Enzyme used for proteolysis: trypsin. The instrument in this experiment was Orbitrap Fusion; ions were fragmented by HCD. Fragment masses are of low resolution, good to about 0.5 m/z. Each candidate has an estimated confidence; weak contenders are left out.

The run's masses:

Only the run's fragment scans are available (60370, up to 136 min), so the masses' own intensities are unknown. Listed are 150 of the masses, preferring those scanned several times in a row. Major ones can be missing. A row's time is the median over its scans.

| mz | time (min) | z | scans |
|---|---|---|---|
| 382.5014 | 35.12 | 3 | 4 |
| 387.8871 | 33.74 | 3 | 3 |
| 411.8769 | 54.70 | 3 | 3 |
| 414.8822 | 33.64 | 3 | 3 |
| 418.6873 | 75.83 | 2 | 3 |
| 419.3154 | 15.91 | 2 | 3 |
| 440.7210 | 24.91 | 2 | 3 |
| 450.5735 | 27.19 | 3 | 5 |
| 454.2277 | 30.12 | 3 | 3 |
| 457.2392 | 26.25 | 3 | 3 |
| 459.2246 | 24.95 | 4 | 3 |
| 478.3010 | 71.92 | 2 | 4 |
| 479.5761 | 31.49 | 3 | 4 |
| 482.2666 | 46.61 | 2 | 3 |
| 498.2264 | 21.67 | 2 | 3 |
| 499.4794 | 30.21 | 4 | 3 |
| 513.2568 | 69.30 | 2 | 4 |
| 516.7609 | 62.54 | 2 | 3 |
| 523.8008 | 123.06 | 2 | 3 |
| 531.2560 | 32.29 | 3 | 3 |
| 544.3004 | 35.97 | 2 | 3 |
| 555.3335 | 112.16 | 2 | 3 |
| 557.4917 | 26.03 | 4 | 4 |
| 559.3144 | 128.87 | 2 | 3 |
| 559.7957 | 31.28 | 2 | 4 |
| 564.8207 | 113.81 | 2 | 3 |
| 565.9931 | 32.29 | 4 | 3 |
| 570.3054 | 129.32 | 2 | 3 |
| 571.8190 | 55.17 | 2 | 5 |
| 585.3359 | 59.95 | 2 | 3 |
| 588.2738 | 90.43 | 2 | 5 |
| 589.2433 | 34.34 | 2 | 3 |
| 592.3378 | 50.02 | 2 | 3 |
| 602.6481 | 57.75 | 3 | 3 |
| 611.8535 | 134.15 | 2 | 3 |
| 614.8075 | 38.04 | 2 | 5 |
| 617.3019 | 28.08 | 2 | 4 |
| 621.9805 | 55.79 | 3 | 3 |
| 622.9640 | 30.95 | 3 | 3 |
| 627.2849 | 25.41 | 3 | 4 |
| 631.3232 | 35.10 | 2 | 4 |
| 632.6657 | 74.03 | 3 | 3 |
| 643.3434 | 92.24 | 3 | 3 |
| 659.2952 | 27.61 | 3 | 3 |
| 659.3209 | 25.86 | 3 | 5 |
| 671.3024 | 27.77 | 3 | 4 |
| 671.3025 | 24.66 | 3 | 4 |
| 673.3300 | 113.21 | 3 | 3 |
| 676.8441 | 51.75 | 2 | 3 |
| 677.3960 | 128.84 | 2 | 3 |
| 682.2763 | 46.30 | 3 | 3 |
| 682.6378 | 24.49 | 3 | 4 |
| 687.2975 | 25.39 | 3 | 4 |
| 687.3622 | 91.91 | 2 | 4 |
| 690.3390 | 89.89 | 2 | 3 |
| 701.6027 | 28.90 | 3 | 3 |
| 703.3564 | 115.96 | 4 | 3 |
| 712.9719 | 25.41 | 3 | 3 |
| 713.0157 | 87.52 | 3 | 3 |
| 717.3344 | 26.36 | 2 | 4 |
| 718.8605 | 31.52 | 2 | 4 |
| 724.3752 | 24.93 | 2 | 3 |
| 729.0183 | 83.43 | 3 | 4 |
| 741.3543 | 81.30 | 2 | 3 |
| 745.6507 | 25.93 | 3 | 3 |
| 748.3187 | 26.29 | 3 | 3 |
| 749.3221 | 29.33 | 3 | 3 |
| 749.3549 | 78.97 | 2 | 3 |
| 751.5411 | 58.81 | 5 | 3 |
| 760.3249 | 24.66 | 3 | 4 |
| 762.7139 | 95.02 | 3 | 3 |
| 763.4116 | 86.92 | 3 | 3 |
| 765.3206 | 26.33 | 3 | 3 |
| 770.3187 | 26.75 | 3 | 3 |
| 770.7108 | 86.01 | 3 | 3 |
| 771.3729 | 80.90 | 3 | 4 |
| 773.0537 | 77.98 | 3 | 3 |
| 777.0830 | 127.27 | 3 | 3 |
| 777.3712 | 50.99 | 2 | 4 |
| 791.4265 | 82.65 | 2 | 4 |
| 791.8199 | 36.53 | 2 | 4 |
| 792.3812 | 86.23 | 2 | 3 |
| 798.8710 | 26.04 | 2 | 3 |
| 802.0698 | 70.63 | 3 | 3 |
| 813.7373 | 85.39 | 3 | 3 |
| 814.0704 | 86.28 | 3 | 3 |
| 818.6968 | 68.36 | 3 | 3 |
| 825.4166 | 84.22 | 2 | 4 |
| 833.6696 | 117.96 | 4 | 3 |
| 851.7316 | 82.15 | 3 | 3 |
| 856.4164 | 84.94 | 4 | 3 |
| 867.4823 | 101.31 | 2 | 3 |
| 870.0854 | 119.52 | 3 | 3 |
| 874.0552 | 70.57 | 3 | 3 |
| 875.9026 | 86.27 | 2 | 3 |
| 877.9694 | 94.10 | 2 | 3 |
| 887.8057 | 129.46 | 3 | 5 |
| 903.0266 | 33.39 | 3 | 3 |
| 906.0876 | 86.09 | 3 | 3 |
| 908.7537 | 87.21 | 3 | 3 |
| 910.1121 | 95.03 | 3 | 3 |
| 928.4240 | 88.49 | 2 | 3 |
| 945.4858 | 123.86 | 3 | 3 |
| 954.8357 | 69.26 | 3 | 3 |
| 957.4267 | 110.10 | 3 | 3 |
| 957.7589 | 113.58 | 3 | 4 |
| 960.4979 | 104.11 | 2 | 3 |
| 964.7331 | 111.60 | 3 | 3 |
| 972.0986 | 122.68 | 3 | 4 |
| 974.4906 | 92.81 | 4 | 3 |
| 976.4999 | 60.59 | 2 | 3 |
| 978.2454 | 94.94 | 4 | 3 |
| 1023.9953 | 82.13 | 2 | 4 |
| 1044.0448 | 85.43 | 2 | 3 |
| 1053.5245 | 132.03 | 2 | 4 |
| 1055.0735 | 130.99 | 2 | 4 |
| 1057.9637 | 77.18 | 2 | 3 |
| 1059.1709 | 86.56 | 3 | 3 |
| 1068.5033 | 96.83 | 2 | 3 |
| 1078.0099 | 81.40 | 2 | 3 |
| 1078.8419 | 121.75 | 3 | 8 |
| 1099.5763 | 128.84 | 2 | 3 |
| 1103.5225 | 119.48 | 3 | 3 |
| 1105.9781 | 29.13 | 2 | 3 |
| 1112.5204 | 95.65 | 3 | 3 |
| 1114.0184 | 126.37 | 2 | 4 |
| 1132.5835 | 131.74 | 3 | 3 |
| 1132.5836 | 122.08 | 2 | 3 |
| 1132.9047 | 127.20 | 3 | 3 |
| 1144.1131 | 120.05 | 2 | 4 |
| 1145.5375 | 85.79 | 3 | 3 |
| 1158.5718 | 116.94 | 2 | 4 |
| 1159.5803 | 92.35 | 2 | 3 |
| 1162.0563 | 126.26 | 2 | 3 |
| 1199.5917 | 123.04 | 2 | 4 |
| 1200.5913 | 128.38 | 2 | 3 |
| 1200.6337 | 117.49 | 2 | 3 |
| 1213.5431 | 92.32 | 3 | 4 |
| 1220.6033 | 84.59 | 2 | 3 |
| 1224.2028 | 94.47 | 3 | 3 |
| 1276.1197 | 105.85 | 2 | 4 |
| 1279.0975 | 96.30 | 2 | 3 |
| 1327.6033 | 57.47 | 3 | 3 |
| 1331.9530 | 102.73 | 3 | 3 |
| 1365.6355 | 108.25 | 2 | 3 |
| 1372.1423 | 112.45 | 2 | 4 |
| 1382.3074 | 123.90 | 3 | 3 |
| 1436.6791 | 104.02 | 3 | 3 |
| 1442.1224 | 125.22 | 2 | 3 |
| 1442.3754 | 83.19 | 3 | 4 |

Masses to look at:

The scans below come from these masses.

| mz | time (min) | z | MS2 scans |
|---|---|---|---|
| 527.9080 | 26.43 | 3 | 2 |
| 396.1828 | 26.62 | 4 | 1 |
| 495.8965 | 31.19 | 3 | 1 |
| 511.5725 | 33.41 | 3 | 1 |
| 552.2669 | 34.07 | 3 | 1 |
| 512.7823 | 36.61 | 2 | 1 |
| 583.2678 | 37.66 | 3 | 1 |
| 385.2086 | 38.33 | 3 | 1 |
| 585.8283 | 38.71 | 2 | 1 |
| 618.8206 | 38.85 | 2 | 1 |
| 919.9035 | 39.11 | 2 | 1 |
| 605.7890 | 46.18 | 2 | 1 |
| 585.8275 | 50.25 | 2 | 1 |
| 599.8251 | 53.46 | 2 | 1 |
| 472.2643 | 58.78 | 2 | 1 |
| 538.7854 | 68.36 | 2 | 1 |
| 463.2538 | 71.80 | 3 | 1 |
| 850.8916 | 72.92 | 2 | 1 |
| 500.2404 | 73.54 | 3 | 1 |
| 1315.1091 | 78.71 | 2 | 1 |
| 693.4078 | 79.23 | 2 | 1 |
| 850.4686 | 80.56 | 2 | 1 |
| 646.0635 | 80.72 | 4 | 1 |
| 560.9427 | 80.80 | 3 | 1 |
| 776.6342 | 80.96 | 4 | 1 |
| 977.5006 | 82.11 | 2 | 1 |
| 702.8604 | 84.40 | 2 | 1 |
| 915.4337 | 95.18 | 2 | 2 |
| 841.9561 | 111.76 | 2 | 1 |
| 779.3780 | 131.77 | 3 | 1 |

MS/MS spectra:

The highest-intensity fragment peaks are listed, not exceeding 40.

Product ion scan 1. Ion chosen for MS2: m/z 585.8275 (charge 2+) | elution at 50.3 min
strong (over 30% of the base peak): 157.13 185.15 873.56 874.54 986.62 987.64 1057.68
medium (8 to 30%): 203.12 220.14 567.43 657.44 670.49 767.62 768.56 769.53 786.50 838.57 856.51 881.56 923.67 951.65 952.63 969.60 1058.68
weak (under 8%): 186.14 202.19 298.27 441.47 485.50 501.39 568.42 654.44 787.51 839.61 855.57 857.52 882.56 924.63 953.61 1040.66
Interpretation: IAISERPALNS
Estimated probability: 0.99
Peak assignments: a_2 (157.13), b_2 (185.15), y_2-H2O (202.19), y_2-NH3 (203.12), y_2 (220.14), b_3 (298.27), y_5 (501.39), y_6 (657.44), b_6 (670.49), b_7 (767.62), y_7-H2O (768.56), y_7 (786.50), y_7 isotope (787.51), b_8 (838.57), b_8 isotope (839.61), y_8-H2O (855.57), y_8-NH3 (856.51), y_8-NH3 isotope (857.52), y_8 (873.56), y_8 isotope (874.54), a_9 (923.67), b_9 (951.65), y_9-NH3 (969.60), y_9 (986.62), y_9 isotope (987.64), y_10-NH3 (1040.66), y_10 (1057.68), y_10 isotope (1058.68)

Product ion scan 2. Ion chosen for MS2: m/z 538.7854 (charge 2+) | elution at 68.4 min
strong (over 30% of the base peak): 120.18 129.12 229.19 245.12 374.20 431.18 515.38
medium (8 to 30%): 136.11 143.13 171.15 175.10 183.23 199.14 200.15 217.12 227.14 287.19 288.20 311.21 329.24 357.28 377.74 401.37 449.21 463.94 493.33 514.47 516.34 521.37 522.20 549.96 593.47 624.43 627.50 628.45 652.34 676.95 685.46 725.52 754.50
Interpretation: EDFGISAKPI
Estimated probability: 0.99
Peak assignments: Imm-F (120.18), a_2 (217.12), b_2-H2O (227.14), y_2 (229.19), b_2 (245.12), y_3 (357.28), b_3-H2O (374.20), b_4-H2O (431.18), b_4 (449.21), y_5 (515.38), y_5 isotope (516.34), y_6 (628.45), y_7 (685.46)

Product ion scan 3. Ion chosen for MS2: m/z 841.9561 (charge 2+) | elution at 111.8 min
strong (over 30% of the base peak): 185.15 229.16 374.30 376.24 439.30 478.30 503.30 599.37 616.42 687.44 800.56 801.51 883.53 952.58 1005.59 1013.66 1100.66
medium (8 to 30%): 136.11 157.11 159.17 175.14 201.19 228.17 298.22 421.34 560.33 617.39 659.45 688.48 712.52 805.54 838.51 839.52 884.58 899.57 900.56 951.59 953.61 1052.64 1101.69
Interpretation: [-17.0265]-QLLTGSSNVLALEQAR
Estimated probability: 0.99
Peak assignments: y_1-H2O (157.11), y_1 (175.14), y_2-H2O (228.17), y_2-NH3 (229.16), y_3 (374.30), b_4-H2O (421.34), b_4 (439.30), b_5-H2O (478.30), y_4 (503.30), y_5-NH3 (599.37), y_5 (616.42), y_5 isotope (617.39), y_6 (687.44), y_6 isotope (688.48), y_7 (800.56), y_7 isotope (801.51), b_9 (883.53), b_9 isotope (884.58), y_8 (899.57), y_8 isotope (900.56), y_9 (1013.66), y_10 (1100.66), y_10 isotope (1101.69)

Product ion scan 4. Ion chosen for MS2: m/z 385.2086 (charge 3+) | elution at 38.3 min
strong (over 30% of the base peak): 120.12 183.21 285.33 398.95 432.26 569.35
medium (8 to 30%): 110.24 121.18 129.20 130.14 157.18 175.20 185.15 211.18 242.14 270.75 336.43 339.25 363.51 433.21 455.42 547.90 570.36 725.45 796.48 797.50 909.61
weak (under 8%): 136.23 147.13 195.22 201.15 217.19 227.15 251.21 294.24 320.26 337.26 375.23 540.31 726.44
Interpretation: FPLAGVHGAER
Estimated probability: 0.99
Peak assignments: Imm-H (110.24), Imm-F (120.12), y_1-H2O (157.18), y_1 (175.20), a_2 (217.19), b_2-H2O (227.15), y_5 2+ (285.33), y_10 3+ (336.43), y_7 2+ (363.51), y_3 (375.23), y_8 2+ (398.95), y_4 (432.26), y_4 isotope (433.21), y_9 2+ (455.42), y_5 (569.35), y_5 isotope (570.36), y_7 (725.45), y_7 isotope (726.44), y_8 (796.48), y_8 isotope (797.50), y_9 (909.61)

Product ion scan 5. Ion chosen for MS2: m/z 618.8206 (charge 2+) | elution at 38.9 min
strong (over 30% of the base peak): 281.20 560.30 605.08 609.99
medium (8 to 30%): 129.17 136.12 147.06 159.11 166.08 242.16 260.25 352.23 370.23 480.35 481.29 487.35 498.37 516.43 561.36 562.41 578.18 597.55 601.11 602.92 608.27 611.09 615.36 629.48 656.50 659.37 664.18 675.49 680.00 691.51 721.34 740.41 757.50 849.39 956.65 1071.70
Interpretation: [+27.9949]-HDAQQLQQLK
Estimated probability: 0.90
Peak assignments: y_1-H2O (129.17), y_1 (147.06), b_1 (166.08), y_2 (260.25), b_2 (281.20), b_3 (352.23), y_3-H2O (370.23), b_4 (480.35), y_4-H2O (498.37), y_4 (516.43), b_5 (608.27), precursor-H2O 2+ (609.99), y_5 (629.48), b_6 (721.34), y_6 (757.50), b_7 (849.39), y_8 (956.65), y_9 (1071.70)

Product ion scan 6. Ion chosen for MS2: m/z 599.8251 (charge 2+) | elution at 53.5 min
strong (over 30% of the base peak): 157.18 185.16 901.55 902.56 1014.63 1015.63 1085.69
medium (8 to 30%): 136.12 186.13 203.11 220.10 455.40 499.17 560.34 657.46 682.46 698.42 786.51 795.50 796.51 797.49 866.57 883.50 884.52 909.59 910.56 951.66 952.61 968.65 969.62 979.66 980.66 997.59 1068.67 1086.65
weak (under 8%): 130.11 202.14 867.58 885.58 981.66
Relative to scan 1, the neutral mass is about 28.00 Da heavier. Recurring here: that scan's b_2, y_2, y_6 and y_7. Moved by the same mass: that scan's b_6 to 698.42, b_7 to 795.50, b_8 to 866.57, b_9 to 979.66, y_8 to 901.55.
Interpretation: IAIS[+27.9949]ERPALNS
Estimated probability: 0.90
Peak assignments: a_2 (157.18), b_2 (185.16), y_2-H2O (202.14), y_2-NH3 (203.11), y_2 (220.10), y_6 (657.46), b_6 (698.42), y_7 (786.51), b_7 (795.50), b_8 (866.57), b_8 isotope (867.58), y_8-H2O (883.50), y_8-NH3 (884.52), y_8-NH3 isotope (885.58), y_8 (901.55), y_8 isotope (902.56), a_9 (951.66), b_9 (979.66), b_9 isotope (980.66), y_9-NH3 (997.59), y_9 (1014.63), y_9 isotope (1015.63), y_10-NH3 (1068.67), y_10 (1085.69), y_10 isotope (1086.65)

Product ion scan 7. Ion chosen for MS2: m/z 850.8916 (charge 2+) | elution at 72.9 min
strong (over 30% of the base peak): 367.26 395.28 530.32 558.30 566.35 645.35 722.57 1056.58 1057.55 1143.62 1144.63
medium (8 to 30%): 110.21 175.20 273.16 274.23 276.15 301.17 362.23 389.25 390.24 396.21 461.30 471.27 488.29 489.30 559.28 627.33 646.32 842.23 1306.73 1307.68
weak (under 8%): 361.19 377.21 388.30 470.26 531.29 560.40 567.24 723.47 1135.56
Interpretation: SGLHYSPMFDYEVR
Estimated probability: 0.99
Peak assignments: Imm-H (110.21), y_1 (175.20), y_2 (274.23), a_4 (367.26), b_4-H2O (377.21), b_4 (395.28), b_4 isotope (396.21), y_7-H2O 2+ (471.27), a_5 (530.32), b_5 (558.30), b_5 isotope (559.28), y_4 (566.35), y_4 isotope (567.24), b_6-H2O (627.33), b_6 (645.35), b_6 isotope (646.32), y_11 2+ (722.57), precursor-H2O 2+ (842.23), y_8 (1056.58), y_8 isotope (1057.55), b_10 (1135.56), y_9 (1143.62), y_9 isotope (1144.63), y_10 (1306.73), y_10 isotope (1307.68)

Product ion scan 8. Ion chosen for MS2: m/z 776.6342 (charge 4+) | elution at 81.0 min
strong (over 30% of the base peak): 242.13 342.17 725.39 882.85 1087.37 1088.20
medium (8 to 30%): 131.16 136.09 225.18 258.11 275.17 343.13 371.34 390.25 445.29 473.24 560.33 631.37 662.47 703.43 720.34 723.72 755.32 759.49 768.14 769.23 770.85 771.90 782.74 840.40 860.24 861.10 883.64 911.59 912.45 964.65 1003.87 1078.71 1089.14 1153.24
Interpretation: LQESPEDMPAGQTPHTVILFAHNDLVDK selected as M+1
Estimated probability: 0.55
Alternatives: LQESPEDMPAGQ[+0.9840]TPHTVILFAHNDLVDK, 0.25
Deamidation and a 13C precursor both add about 1 Da.
Peak assignments (first sequence): b_2-NH3 (225.18), b_2 (242.13), b_3 (371.34), y_6 (703.43), y_20 3+ (725.39), y_21 3+ (769.23), y_7 (840.40), y_15 2+ (860.24), y_24 3+ (882.85), y_8 (911.59), b_8-H2O (912.45), y_20 2+ (1087.37)

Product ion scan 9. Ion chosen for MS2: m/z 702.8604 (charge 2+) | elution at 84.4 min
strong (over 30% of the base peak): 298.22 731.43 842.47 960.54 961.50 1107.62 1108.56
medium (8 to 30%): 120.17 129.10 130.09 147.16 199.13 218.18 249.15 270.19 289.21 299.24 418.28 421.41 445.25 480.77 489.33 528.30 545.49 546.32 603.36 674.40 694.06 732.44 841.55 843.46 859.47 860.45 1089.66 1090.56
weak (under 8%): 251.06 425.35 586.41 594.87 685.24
Interpretation: [+27.9949]-VAVFTQGANAEAAK
Estimated probability: 0.90
Peak assignments: Imm-F (120.17), y_1-H2O (129.10), y_1 (147.16), b_2 (199.13), y_2 (218.18), a_3 (270.19), y_3 (289.21), b_3 (298.22), y_4 (418.28), y_9-H2O 2+ (421.41), b_4 (445.25), y_10 2+ (480.77), y_5 (489.33), b_5-H2O (528.30), y_11-H2O 2+ (545.49), b_5 (546.32), y_6-NH3 (586.41), y_12-H2O 2+ (594.87), y_6 (603.36), b_6 or y_7 (674.40), precursor-H2O 2+ (694.06), y_8 (731.43), y_8 isotope (732.44), y_9-H2O (841.55), y_9-NH3 (842.47), y_9-NH3 isotope (843.46), y_9 (859.47), y_9 isotope (860.45), y_10 (960.54), y_10 isotope (961.50), y_11-H2O (1089.66), y_11 (1107.62), y_11 isotope (1108.56)

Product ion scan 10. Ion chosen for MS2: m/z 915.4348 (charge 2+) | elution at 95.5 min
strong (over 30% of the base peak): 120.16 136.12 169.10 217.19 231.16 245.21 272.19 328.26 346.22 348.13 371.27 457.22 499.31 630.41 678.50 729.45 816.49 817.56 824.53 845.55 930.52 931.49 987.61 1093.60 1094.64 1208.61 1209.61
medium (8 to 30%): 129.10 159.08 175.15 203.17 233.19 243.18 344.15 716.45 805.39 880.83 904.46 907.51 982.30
Interpretation: LMTEFN[+0.9840]YNSVMQVPR
Estimated probability: 0.50
Alternatives: LMTEFNYN[+0.9840]SVMQVPR, 0.35
Too few site-determining ions to place the modification firmly.
Peak assignments (first sequence): Imm-F (120.16), Imm-Y (136.12), y_1 (175.15), a_2 (217.19), b_2 (245.21), y_2 (272.19), b_3-H2O (328.26), b_3 (346.22), y_3 (371.27), b_4-H2O (457.22), y_4 (499.31), y_5 (630.41), y_11 2+ (678.50), y_6 (729.45), y_7 (816.49), y_7 isotope (817.56), y_8 (930.52), y_8 isotope (931.49), y_9 (1093.60), y_9 isotope (1094.64), y_10 (1208.61), y_10 isotope (1209.61)

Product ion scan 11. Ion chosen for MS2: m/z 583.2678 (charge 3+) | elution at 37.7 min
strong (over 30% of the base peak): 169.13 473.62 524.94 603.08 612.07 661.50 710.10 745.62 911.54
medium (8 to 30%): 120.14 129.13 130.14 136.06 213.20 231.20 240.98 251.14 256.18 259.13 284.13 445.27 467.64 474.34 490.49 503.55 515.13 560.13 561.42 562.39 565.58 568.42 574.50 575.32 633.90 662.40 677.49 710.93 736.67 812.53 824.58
Interpretation: EEAPVSSHSFDSSNVR
Estimated probability: 0.99
Peak assignments: Imm-F (120.14), a_2 (231.20), y_2-H2O (256.18), b_2 (259.13), y_13 3+ (473.62), y_9 2+ (524.94), y_5 (562.39), y_10 2+ (568.42), y_11-H2O 2+ (603.08), y_11 2+ (612.07), y_12 2+ (661.50), y_6 (677.49), y_13 2+ (710.10), y_14-H2O 2+ (736.67), y_14 2+ (745.62), y_7 (824.58), y_8 (911.54)

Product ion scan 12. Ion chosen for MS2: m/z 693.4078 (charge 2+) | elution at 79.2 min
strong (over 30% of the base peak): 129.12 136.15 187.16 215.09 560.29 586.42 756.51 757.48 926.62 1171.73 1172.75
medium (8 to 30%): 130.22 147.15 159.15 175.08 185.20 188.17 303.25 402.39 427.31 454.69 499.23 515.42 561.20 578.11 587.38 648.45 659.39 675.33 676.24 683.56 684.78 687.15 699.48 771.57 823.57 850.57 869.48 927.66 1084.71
Interpretation: TISGTGLGLAIVQR
Estimated probability: 0.99
Peak assignments: y_1 (175.08), a_2 (187.16), b_2 (215.09), y_2 (303.25), y_3 (402.39), b_6-H2O (499.23), y_4 (515.42), y_5 (586.42), y_5 isotope (587.38), a_8 (659.39), precursor-H2O 2+ (684.78), y_6 (699.48), y_7 (756.51), y_7 isotope (757.48), y_8 (869.48), y_9 (926.62), y_9 isotope (927.66), y_11 (1084.71), y_12 (1171.73), y_12 isotope (1172.75)

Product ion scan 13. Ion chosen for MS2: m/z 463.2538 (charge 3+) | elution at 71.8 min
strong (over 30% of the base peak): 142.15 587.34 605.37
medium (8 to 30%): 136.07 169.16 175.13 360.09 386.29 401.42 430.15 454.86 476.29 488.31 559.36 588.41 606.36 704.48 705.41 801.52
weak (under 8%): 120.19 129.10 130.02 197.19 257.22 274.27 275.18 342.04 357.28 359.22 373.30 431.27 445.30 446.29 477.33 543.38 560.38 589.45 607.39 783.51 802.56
Interpretation: KLDMVPVECVVR
Estimated probability: 0.90
Peak assignments: y_1 (175.13), y_2-NH3 (257.22), y_2 (274.27), b_3 (357.28), y_3 (373.30), y_7 2+ (401.42), y_4 (476.29), y_4 isotope (477.33), b_4 (488.31), a_5 (559.36), b_5 (587.34), b_5 isotope (588.41), y_5 (605.37), y_5 isotope (606.36), y_6 (704.48), b_7 (783.51), y_7 (801.52), y_7 isotope (802.56)

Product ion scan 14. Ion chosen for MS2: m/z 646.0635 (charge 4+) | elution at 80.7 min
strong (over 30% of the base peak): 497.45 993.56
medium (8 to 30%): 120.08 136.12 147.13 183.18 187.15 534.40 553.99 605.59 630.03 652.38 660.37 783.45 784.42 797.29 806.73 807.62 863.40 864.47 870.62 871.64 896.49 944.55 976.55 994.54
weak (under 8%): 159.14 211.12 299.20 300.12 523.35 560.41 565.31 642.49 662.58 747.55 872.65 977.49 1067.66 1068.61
Interpretation: YPDSHQLFVGNLPHDIDEN[+0.9840]ELK
Estimated probability: 0.30
Alternatives: YPDSHQLFVGNLPHDIDENELK selected as M+1, 0.20
Deamidation and a 13C precursor both add about 1 Da.
Peak assignments (first sequence): Imm-F (120.08), Imm-Y (136.12), y_1 (147.13), b_11 2+ (630.03), y_11 2+ (662.58), y_14 2+ (797.29), y_8 (976.55), y_8 isotope (977.49)

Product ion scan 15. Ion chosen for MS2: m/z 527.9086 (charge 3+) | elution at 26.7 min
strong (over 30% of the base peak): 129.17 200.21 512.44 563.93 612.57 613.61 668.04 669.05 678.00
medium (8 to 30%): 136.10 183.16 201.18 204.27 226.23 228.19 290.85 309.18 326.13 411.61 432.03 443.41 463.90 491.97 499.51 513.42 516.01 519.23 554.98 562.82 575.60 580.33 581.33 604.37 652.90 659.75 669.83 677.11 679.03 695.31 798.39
Interpretation: NLEVCPKCDHHMR
Estimated probability: 0.90
Peak assignments: a_2 (200.21), b_2 (228.19), y_4 2+ (290.85), y_3 (443.41), y_7 2+ (463.90), y_8 2+ (512.44), y_9 2+ (563.93), y_4 (580.33), y_10 2+ (613.61), y_11 2+ (678.00), y_5 (695.31), y_6 (798.39)

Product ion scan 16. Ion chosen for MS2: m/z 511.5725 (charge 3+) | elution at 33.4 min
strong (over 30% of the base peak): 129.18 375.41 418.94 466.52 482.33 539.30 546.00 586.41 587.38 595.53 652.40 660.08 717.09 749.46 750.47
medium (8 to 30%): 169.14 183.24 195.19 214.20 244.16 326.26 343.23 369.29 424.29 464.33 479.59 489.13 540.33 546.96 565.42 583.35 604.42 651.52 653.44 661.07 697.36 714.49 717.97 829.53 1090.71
Interpretation: GHSSLTNSPLDSSCK
Estimated probability: 0.90
Peak assignments: y_1-H2O (129.18), y_3 2+ (169.14), b_2 (195.19), b_4 (369.29), y_7 2+ (375.41), y_8 2+ (418.94), y_4 (424.29), b_5-H2O (464.33), b_5 (482.33), y_5 (539.30), y_5 isotope (540.33), b_6-H2O (565.42), b_6 (583.35), y_6 (652.40), y_6 isotope (653.44), b_7 (697.36), y_7 (749.46), y_7 isotope (750.47)

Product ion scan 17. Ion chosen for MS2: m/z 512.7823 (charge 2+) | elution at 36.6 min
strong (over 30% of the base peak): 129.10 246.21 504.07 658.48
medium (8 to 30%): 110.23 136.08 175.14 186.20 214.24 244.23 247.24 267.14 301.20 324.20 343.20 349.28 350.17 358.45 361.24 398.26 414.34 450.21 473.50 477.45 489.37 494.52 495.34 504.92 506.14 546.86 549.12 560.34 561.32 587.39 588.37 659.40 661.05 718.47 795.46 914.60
Interpretation: QTHPFLGPK
Estimated probability: 0.99
Peak assignments: y_1-H2O (129.10), y_2 (244.23), y_3 (301.20), b_3-NH3 (350.17), y_7 2+ (398.26), y_4 (414.34), precursor-H2O 2+ (504.07), y_5 (561.32), y_6 (658.48), y_6 isotope (659.40), y_7 (795.46)

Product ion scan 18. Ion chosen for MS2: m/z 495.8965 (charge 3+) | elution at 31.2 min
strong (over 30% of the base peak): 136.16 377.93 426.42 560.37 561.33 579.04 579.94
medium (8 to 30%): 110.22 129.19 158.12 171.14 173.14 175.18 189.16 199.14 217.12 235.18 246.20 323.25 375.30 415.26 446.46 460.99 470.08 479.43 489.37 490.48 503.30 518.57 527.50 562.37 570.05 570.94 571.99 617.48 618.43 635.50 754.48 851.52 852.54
Interpretation: ESLCDSPHQNLSR
Estimated probability: 0.90
Peak assignments: Imm-H (110.22), y_1-NH3 (158.12), y_1 (175.18), a_2 (189.16), b_2-H2O (199.14), b_2 (217.12), y_3 (375.30), y_6 2+ (377.93), b_4-H2O (415.26), y_7 2+ (426.42), y_8-H2O 2+ (460.99), y_8 2+ (470.08), y_4 (489.37), y_9 2+ (527.50), y_10 2+ (579.04), y_5 (617.48), y_5 isotope (618.43), y_11 2+ (635.50), y_6 (754.48), y_7 (851.52), y_7 isotope (852.54)

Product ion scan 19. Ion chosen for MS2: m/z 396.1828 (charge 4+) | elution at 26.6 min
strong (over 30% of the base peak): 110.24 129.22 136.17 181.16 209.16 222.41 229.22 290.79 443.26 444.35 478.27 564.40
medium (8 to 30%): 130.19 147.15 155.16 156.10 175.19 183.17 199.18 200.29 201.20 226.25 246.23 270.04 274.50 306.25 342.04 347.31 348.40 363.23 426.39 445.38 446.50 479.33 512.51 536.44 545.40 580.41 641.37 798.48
The same neutral mass as scan 15, at another charge and at about the same time. Recurring here: scan 15's y_3, y_4, y_4 2+, y_6 and y_8 2+.
Interpretation: NLEVCPKCDHHMR
Estimated probability: 0.90
Peak assignments: Imm-H (110.24), y_1 (175.19), a_2 (200.29), y_3 2+ (222.41), y_4 2+ (290.79), y_2 (306.25), y_8 3+ (342.04), y_5 2+ (348.40), b_11 3+ or y_3-NH3 (426.39), y_3 (443.26), b_8 2+ (444.35), y_8 2+ (512.51), y_4 (580.41), y_6 (798.48)

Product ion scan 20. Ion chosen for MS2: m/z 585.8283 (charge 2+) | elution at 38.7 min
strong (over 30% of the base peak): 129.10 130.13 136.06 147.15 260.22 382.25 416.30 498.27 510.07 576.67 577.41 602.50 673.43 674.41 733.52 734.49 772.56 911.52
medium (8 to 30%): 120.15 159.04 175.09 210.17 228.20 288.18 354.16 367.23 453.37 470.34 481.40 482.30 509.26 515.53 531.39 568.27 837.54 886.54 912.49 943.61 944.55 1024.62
Interpretation: [+27.9949]-KAGNVAADGVIK
Estimated probability: 0.50
Alternatives: K[+27.9949]AGNVAADGVIK, 0.10
Too few site-determining ions to place the modification firmly.
Peak assignments (first sequence): a_1 or y_1-H2O (129.10), y_1 (147.15), b_2-H2O (210.17), b_2 (228.20), y_2 (260.22), b_4-NH3 (382.25), y_4 (416.30), a_5 (470.34), b_5-NH3 (481.40), b_5 (498.27), y_5 (531.39), precursor-H2O 2+ (576.67), y_6 (602.50), y_7 (673.43), y_7 isotope (674.41), y_8 (772.56), y_9 (886.54), b_10 (911.52), b_10 isotope (912.49), y_10 (943.61), b_11 (1024.62)

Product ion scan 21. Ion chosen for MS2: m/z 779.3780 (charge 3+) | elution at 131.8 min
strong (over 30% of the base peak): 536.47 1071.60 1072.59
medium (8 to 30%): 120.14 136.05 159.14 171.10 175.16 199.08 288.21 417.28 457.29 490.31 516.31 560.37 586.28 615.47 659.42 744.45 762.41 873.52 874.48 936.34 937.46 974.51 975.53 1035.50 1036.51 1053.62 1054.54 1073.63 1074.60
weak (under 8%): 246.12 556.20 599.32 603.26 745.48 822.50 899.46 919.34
Interpretation: NMEDLFGEVMVPTEEVVEIR
Estimated probability: 0.99
Peak assignments: Imm-F (120.14), y_1 (175.16), b_2 (246.12), y_2 (288.21), y_3 (417.28), b_4 (490.31), y_4 (516.31), y_9 2+ (536.47), b_5-NH3 or y_10 2+ (586.28), b_5 (603.26), y_5 (615.47), y_6 (744.45), y_7 (873.52), y_7 isotope (874.48), b_8-NH3 (919.34), b_8 (936.34), b_8 isotope (937.46), y_8 (974.51), b_9 (1035.50), b_9 isotope (1036.51), y_9-H2O (1053.62), y_9-NH3 (1054.54), y_9 (1071.60), y_9 isotope (1072.59)

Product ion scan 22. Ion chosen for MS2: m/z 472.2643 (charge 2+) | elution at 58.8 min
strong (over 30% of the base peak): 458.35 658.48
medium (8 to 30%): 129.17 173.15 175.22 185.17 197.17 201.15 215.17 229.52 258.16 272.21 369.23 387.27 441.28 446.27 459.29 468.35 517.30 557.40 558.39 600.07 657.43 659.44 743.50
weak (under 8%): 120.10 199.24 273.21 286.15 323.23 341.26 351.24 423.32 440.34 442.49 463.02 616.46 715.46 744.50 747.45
Interpretation: ARITDTIGP
Estimated probability: 0.98
Peak assignments: y_2 (173.15), y_3 (286.15), b_3-H2O (323.23), b_3 (341.26), y_4-H2O (369.23), y_4 (387.27), b_5 (557.40), b_5 isotope (558.39), b_6 (658.48), b_6 isotope (659.44), a_7 (743.50)

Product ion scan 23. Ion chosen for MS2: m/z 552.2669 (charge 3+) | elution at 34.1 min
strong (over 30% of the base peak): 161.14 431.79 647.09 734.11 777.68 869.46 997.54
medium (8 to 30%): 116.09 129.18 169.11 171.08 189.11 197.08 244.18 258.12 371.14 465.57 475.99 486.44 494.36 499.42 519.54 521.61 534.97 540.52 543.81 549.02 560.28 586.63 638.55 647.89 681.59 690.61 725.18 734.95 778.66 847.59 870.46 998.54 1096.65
Interpretation: TSSSPVVKSFNRNEC
Estimated probability: 0.90
Peak assignments: a_2 (161.14), b_2-H2O (171.08), b_2 (189.11), b_3-H2O (258.12), y_11 3+ (431.79), y_8 2+ (499.42), y_9 2+ (549.02), y_11 2+ (647.09), y_12-H2O 2+ (681.59), y_12 2+ (690.61), y_13 2+ (734.11), y_14 2+ (777.68), y_7 (869.46), y_7 isotope (870.46), y_8 (997.54), y_8 isotope (998.54), y_9 (1096.65)

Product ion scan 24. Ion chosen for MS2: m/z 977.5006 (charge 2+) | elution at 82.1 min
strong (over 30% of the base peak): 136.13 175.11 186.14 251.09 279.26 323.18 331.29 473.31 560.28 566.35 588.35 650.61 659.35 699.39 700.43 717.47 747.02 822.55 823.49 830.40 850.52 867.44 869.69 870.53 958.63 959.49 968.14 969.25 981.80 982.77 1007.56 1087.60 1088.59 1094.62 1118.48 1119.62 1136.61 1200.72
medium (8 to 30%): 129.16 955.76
Interpretation: GNNQQVLLEQLEN[+0.9840]QGIR
Estimated probability: 0.95
Peak assignments: y_1 (175.11), y_4 (473.31), y_5 (588.35), y_6 (717.47), y_7 (830.40), b_8 (867.44), y_8 (958.63), y_8 isotope (959.49), y_9 (1087.60), y_9 isotope (1088.59), y_10 (1200.72)

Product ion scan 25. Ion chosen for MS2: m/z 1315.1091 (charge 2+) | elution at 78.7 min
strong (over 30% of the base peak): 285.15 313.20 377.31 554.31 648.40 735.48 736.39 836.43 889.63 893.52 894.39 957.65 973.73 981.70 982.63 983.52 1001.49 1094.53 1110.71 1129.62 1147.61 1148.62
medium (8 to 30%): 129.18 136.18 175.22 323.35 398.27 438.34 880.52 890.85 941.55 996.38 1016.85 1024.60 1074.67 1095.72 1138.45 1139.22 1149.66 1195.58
Interpretation: AAGLLGANSASFSQASGNMGTSPSSMAR selected as M+1
Estimated probability: 0.80
Peak assignments: y_1 (175.22), b_4 (313.20), y_3 (377.31), a_5 (398.27), b_7 (554.31), y_6 (648.40), y_7 (735.48), y_8 (836.43), y_9 (893.52), y_9 isotope (894.39), y_10 (1024.60), b_13-H2O (1129.62), y_11 (1138.45), b_13 (1147.61), y_12 (1195.58)

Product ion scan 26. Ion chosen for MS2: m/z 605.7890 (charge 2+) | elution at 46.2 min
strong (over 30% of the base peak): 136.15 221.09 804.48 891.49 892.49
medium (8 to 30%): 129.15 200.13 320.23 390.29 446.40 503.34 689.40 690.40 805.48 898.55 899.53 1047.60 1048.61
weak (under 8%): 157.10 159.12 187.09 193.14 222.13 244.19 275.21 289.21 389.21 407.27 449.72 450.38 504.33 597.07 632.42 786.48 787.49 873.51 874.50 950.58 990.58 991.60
Interpretation: YGVSN[+0.9840]GELTGGR
Estimated probability: 0.98
Peak assignments: y_1-H2O (157.10), a_2 (193.14), b_2 (221.09), y_3 (289.21), b_3 (320.23), b_4-H2O (389.21), y_4 (390.29), b_4 (407.27), y_9 2+ (446.40), y_5 (503.34), precursor-H2O 2+ (597.07), y_6 (632.42), y_7 (689.40), y_7 isotope (690.40), y_8-H2O (786.48), y_8-NH3 (787.49), y_8 (804.48), y_8 isotope (805.48), y_9-H2O (873.51), y_9 (891.49), y_9 isotope (892.49), y_10 (990.58), y_10 isotope (991.60), y_11 (1047.60), y_11 isotope (1048.61)

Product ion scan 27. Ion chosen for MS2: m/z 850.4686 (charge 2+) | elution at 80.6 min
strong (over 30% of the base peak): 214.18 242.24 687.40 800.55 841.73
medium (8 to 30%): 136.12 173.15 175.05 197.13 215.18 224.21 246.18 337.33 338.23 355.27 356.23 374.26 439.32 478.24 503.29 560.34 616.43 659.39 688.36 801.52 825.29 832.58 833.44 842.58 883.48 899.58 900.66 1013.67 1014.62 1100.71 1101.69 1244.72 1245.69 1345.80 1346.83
Relative to scan 3, the neutral mass is about 17.03 Da heavier. Shared peaks include that scan's y_1, y_3, y_4, y_5, y_7, y_8 and y_10.
Interpretation: QLLTGSSNVLALEQAR
Estimated probability: 0.99
Peak assignments: y_1 (175.05), a_2 (214.18), b_2-H2O (224.21), b_2 (242.24), y_2 (246.18), b_3-H2O (337.33), b_3 (355.27), y_3 (374.26), b_4-NH3 (439.32), y_4 (503.29), y_5 (616.43), a_7 (659.39), y_6 or b_7 (687.40), y_7 (800.55), b_8 (801.52), precursor-H2O 2+ (841.73), b_9-NH3 (883.48), y_8 (899.58), y_9 or b_10 (1013.67), y_10 (1100.71), y_10 isotope (1101.69), y_12 (1244.72), y_13 (1345.80), y_13 isotope (1346.83)

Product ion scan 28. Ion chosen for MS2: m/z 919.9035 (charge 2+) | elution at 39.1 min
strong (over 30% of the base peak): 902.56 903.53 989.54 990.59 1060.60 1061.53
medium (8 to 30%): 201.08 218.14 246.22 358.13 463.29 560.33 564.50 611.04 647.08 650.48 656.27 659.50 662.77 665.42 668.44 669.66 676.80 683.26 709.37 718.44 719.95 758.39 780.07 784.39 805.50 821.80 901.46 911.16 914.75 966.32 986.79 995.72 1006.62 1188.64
Interpretation: NCSASTSQASPSPCITER
Estimated probability: 0.90
Peak assignments: b_2-NH3 (201.08), b_2 (218.14), b_4-H2O (358.13), b_5 (463.29), y_6 (718.44), y_7 (805.50), y_8 (902.56), y_8 isotope (903.53), precursor-H2O 2+ (911.16), y_9 (989.54), y_9 isotope (990.59), y_10 (1060.60), y_10 isotope (1061.53), y_11 (1188.64)

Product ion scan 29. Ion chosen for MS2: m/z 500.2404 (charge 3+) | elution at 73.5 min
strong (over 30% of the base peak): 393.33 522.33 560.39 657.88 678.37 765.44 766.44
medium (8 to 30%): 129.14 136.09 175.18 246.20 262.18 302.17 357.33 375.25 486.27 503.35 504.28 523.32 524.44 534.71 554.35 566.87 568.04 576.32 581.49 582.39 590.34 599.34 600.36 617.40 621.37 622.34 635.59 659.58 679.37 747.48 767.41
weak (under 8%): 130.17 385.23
Interpretation: LGMMTTVSGVEMSR
Estimated probability: 0.99
Peak assignments: y_1 (175.18), y_2 (262.18), b_3 (302.17), y_3-H2O (375.25), y_3 (393.33), y_4-H2O (504.28), y_4 (522.33), y_4 isotope (523.32), y_11 2+ (599.34), b_6-H2O (617.40), y_5 (621.37), y_5 isotope (622.34), y_6 (678.37), y_6 isotope (679.37), y_7 (765.44), y_7 isotope (766.44)

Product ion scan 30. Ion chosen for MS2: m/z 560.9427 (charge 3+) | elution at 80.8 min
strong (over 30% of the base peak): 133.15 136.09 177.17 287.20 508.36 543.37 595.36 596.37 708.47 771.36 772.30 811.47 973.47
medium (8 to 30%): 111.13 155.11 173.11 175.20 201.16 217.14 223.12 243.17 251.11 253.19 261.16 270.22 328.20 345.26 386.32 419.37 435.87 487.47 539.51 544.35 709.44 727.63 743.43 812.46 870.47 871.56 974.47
Interpretation: LRPGDCEVCISYLGR
Estimated probability: 0.90
Peak assignments: Imm-Y (136.09), y_3 2+ (173.11), y_1 (175.20), b_2-NH3 (253.19), b_2 (270.22), y_3-NH3 (328.20), y_3 (345.26), b_7 2+ (386.32), b_8 2+ (435.87), b_9 2+ (487.47), y_4 (508.36), y_5 (595.36), y_5 isotope (596.37), y_6 (708.47), y_6 isotope (709.44), b_7 (771.36), b_7 isotope (772.30), y_7 (811.47), y_7 isotope (812.46), b_8 (870.47), b_9 (973.47), b_9 isotope (974.47)

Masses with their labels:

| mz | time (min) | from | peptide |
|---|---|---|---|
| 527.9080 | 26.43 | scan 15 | NLEVCPKCDHHMR |
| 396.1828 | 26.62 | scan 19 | NLEVCPKCDHHMR |
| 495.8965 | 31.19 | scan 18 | ESLCDSPHQNLSR |
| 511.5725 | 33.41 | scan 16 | GHSSLTNSPLDSSCK |
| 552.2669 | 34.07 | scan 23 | TSSSPVVKSFNRNEC |
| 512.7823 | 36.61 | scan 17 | QTHPFLGPK |
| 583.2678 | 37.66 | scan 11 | EEAPVSSHSFDSSNVR |
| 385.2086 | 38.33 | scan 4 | FPLAGVHGAER |
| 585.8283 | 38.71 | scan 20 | [+27.9949]-KAGNVAADGVIK (uncertain) |
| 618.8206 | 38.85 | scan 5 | [+27.9949]-HDAQQLQQLK |
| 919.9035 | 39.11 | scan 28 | NCSASTSQASPSPCITER |
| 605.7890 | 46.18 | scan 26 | YGVSN[+0.9840]GELTGGR |
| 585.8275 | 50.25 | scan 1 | IAISERPALNS |
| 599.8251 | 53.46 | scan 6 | IAIS[+27.9949]ERPALNS |
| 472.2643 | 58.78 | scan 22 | ARITDTIGP |
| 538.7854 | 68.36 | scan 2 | EDFGISAKPI |
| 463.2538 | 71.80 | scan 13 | KLDMVPVECVVR |
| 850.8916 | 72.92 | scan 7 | SGLHYSPMFDYEVR |
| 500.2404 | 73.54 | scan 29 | LGMMTTVSGVEMSR |
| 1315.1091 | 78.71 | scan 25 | AAGLLGANSASFSQASGNMGTSPSSMAR selected as M+1 (uncertain) |
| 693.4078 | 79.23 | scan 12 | TISGTGLGLAIVQR |
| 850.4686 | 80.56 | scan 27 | QLLTGSSNVLALEQAR |
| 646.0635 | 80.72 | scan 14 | YPDSHQLFVGNLPHDIDEN[+0.9840]ELK (only a guess) |
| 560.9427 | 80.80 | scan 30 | LRPGDCEVCISYLGR |
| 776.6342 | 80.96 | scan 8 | LQESPEDMPAGQTPHTVILFAHNDLVDK selected as M+1 (uncertain) |
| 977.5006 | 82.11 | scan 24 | GNNQQVLLEQLEN[+0.9840]QGIR |
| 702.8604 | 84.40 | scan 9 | [+27.9949]-VAVFTQGANAEAAK |
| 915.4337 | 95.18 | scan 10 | LMTEFN[+0.9840]YNSVMQVPR (site uncertain) |
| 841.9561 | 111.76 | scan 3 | [-17.0265]-QLLTGSSNVLALEQAR |
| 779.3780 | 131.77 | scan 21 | NMEDLFGEVMVPTEEVVEIR |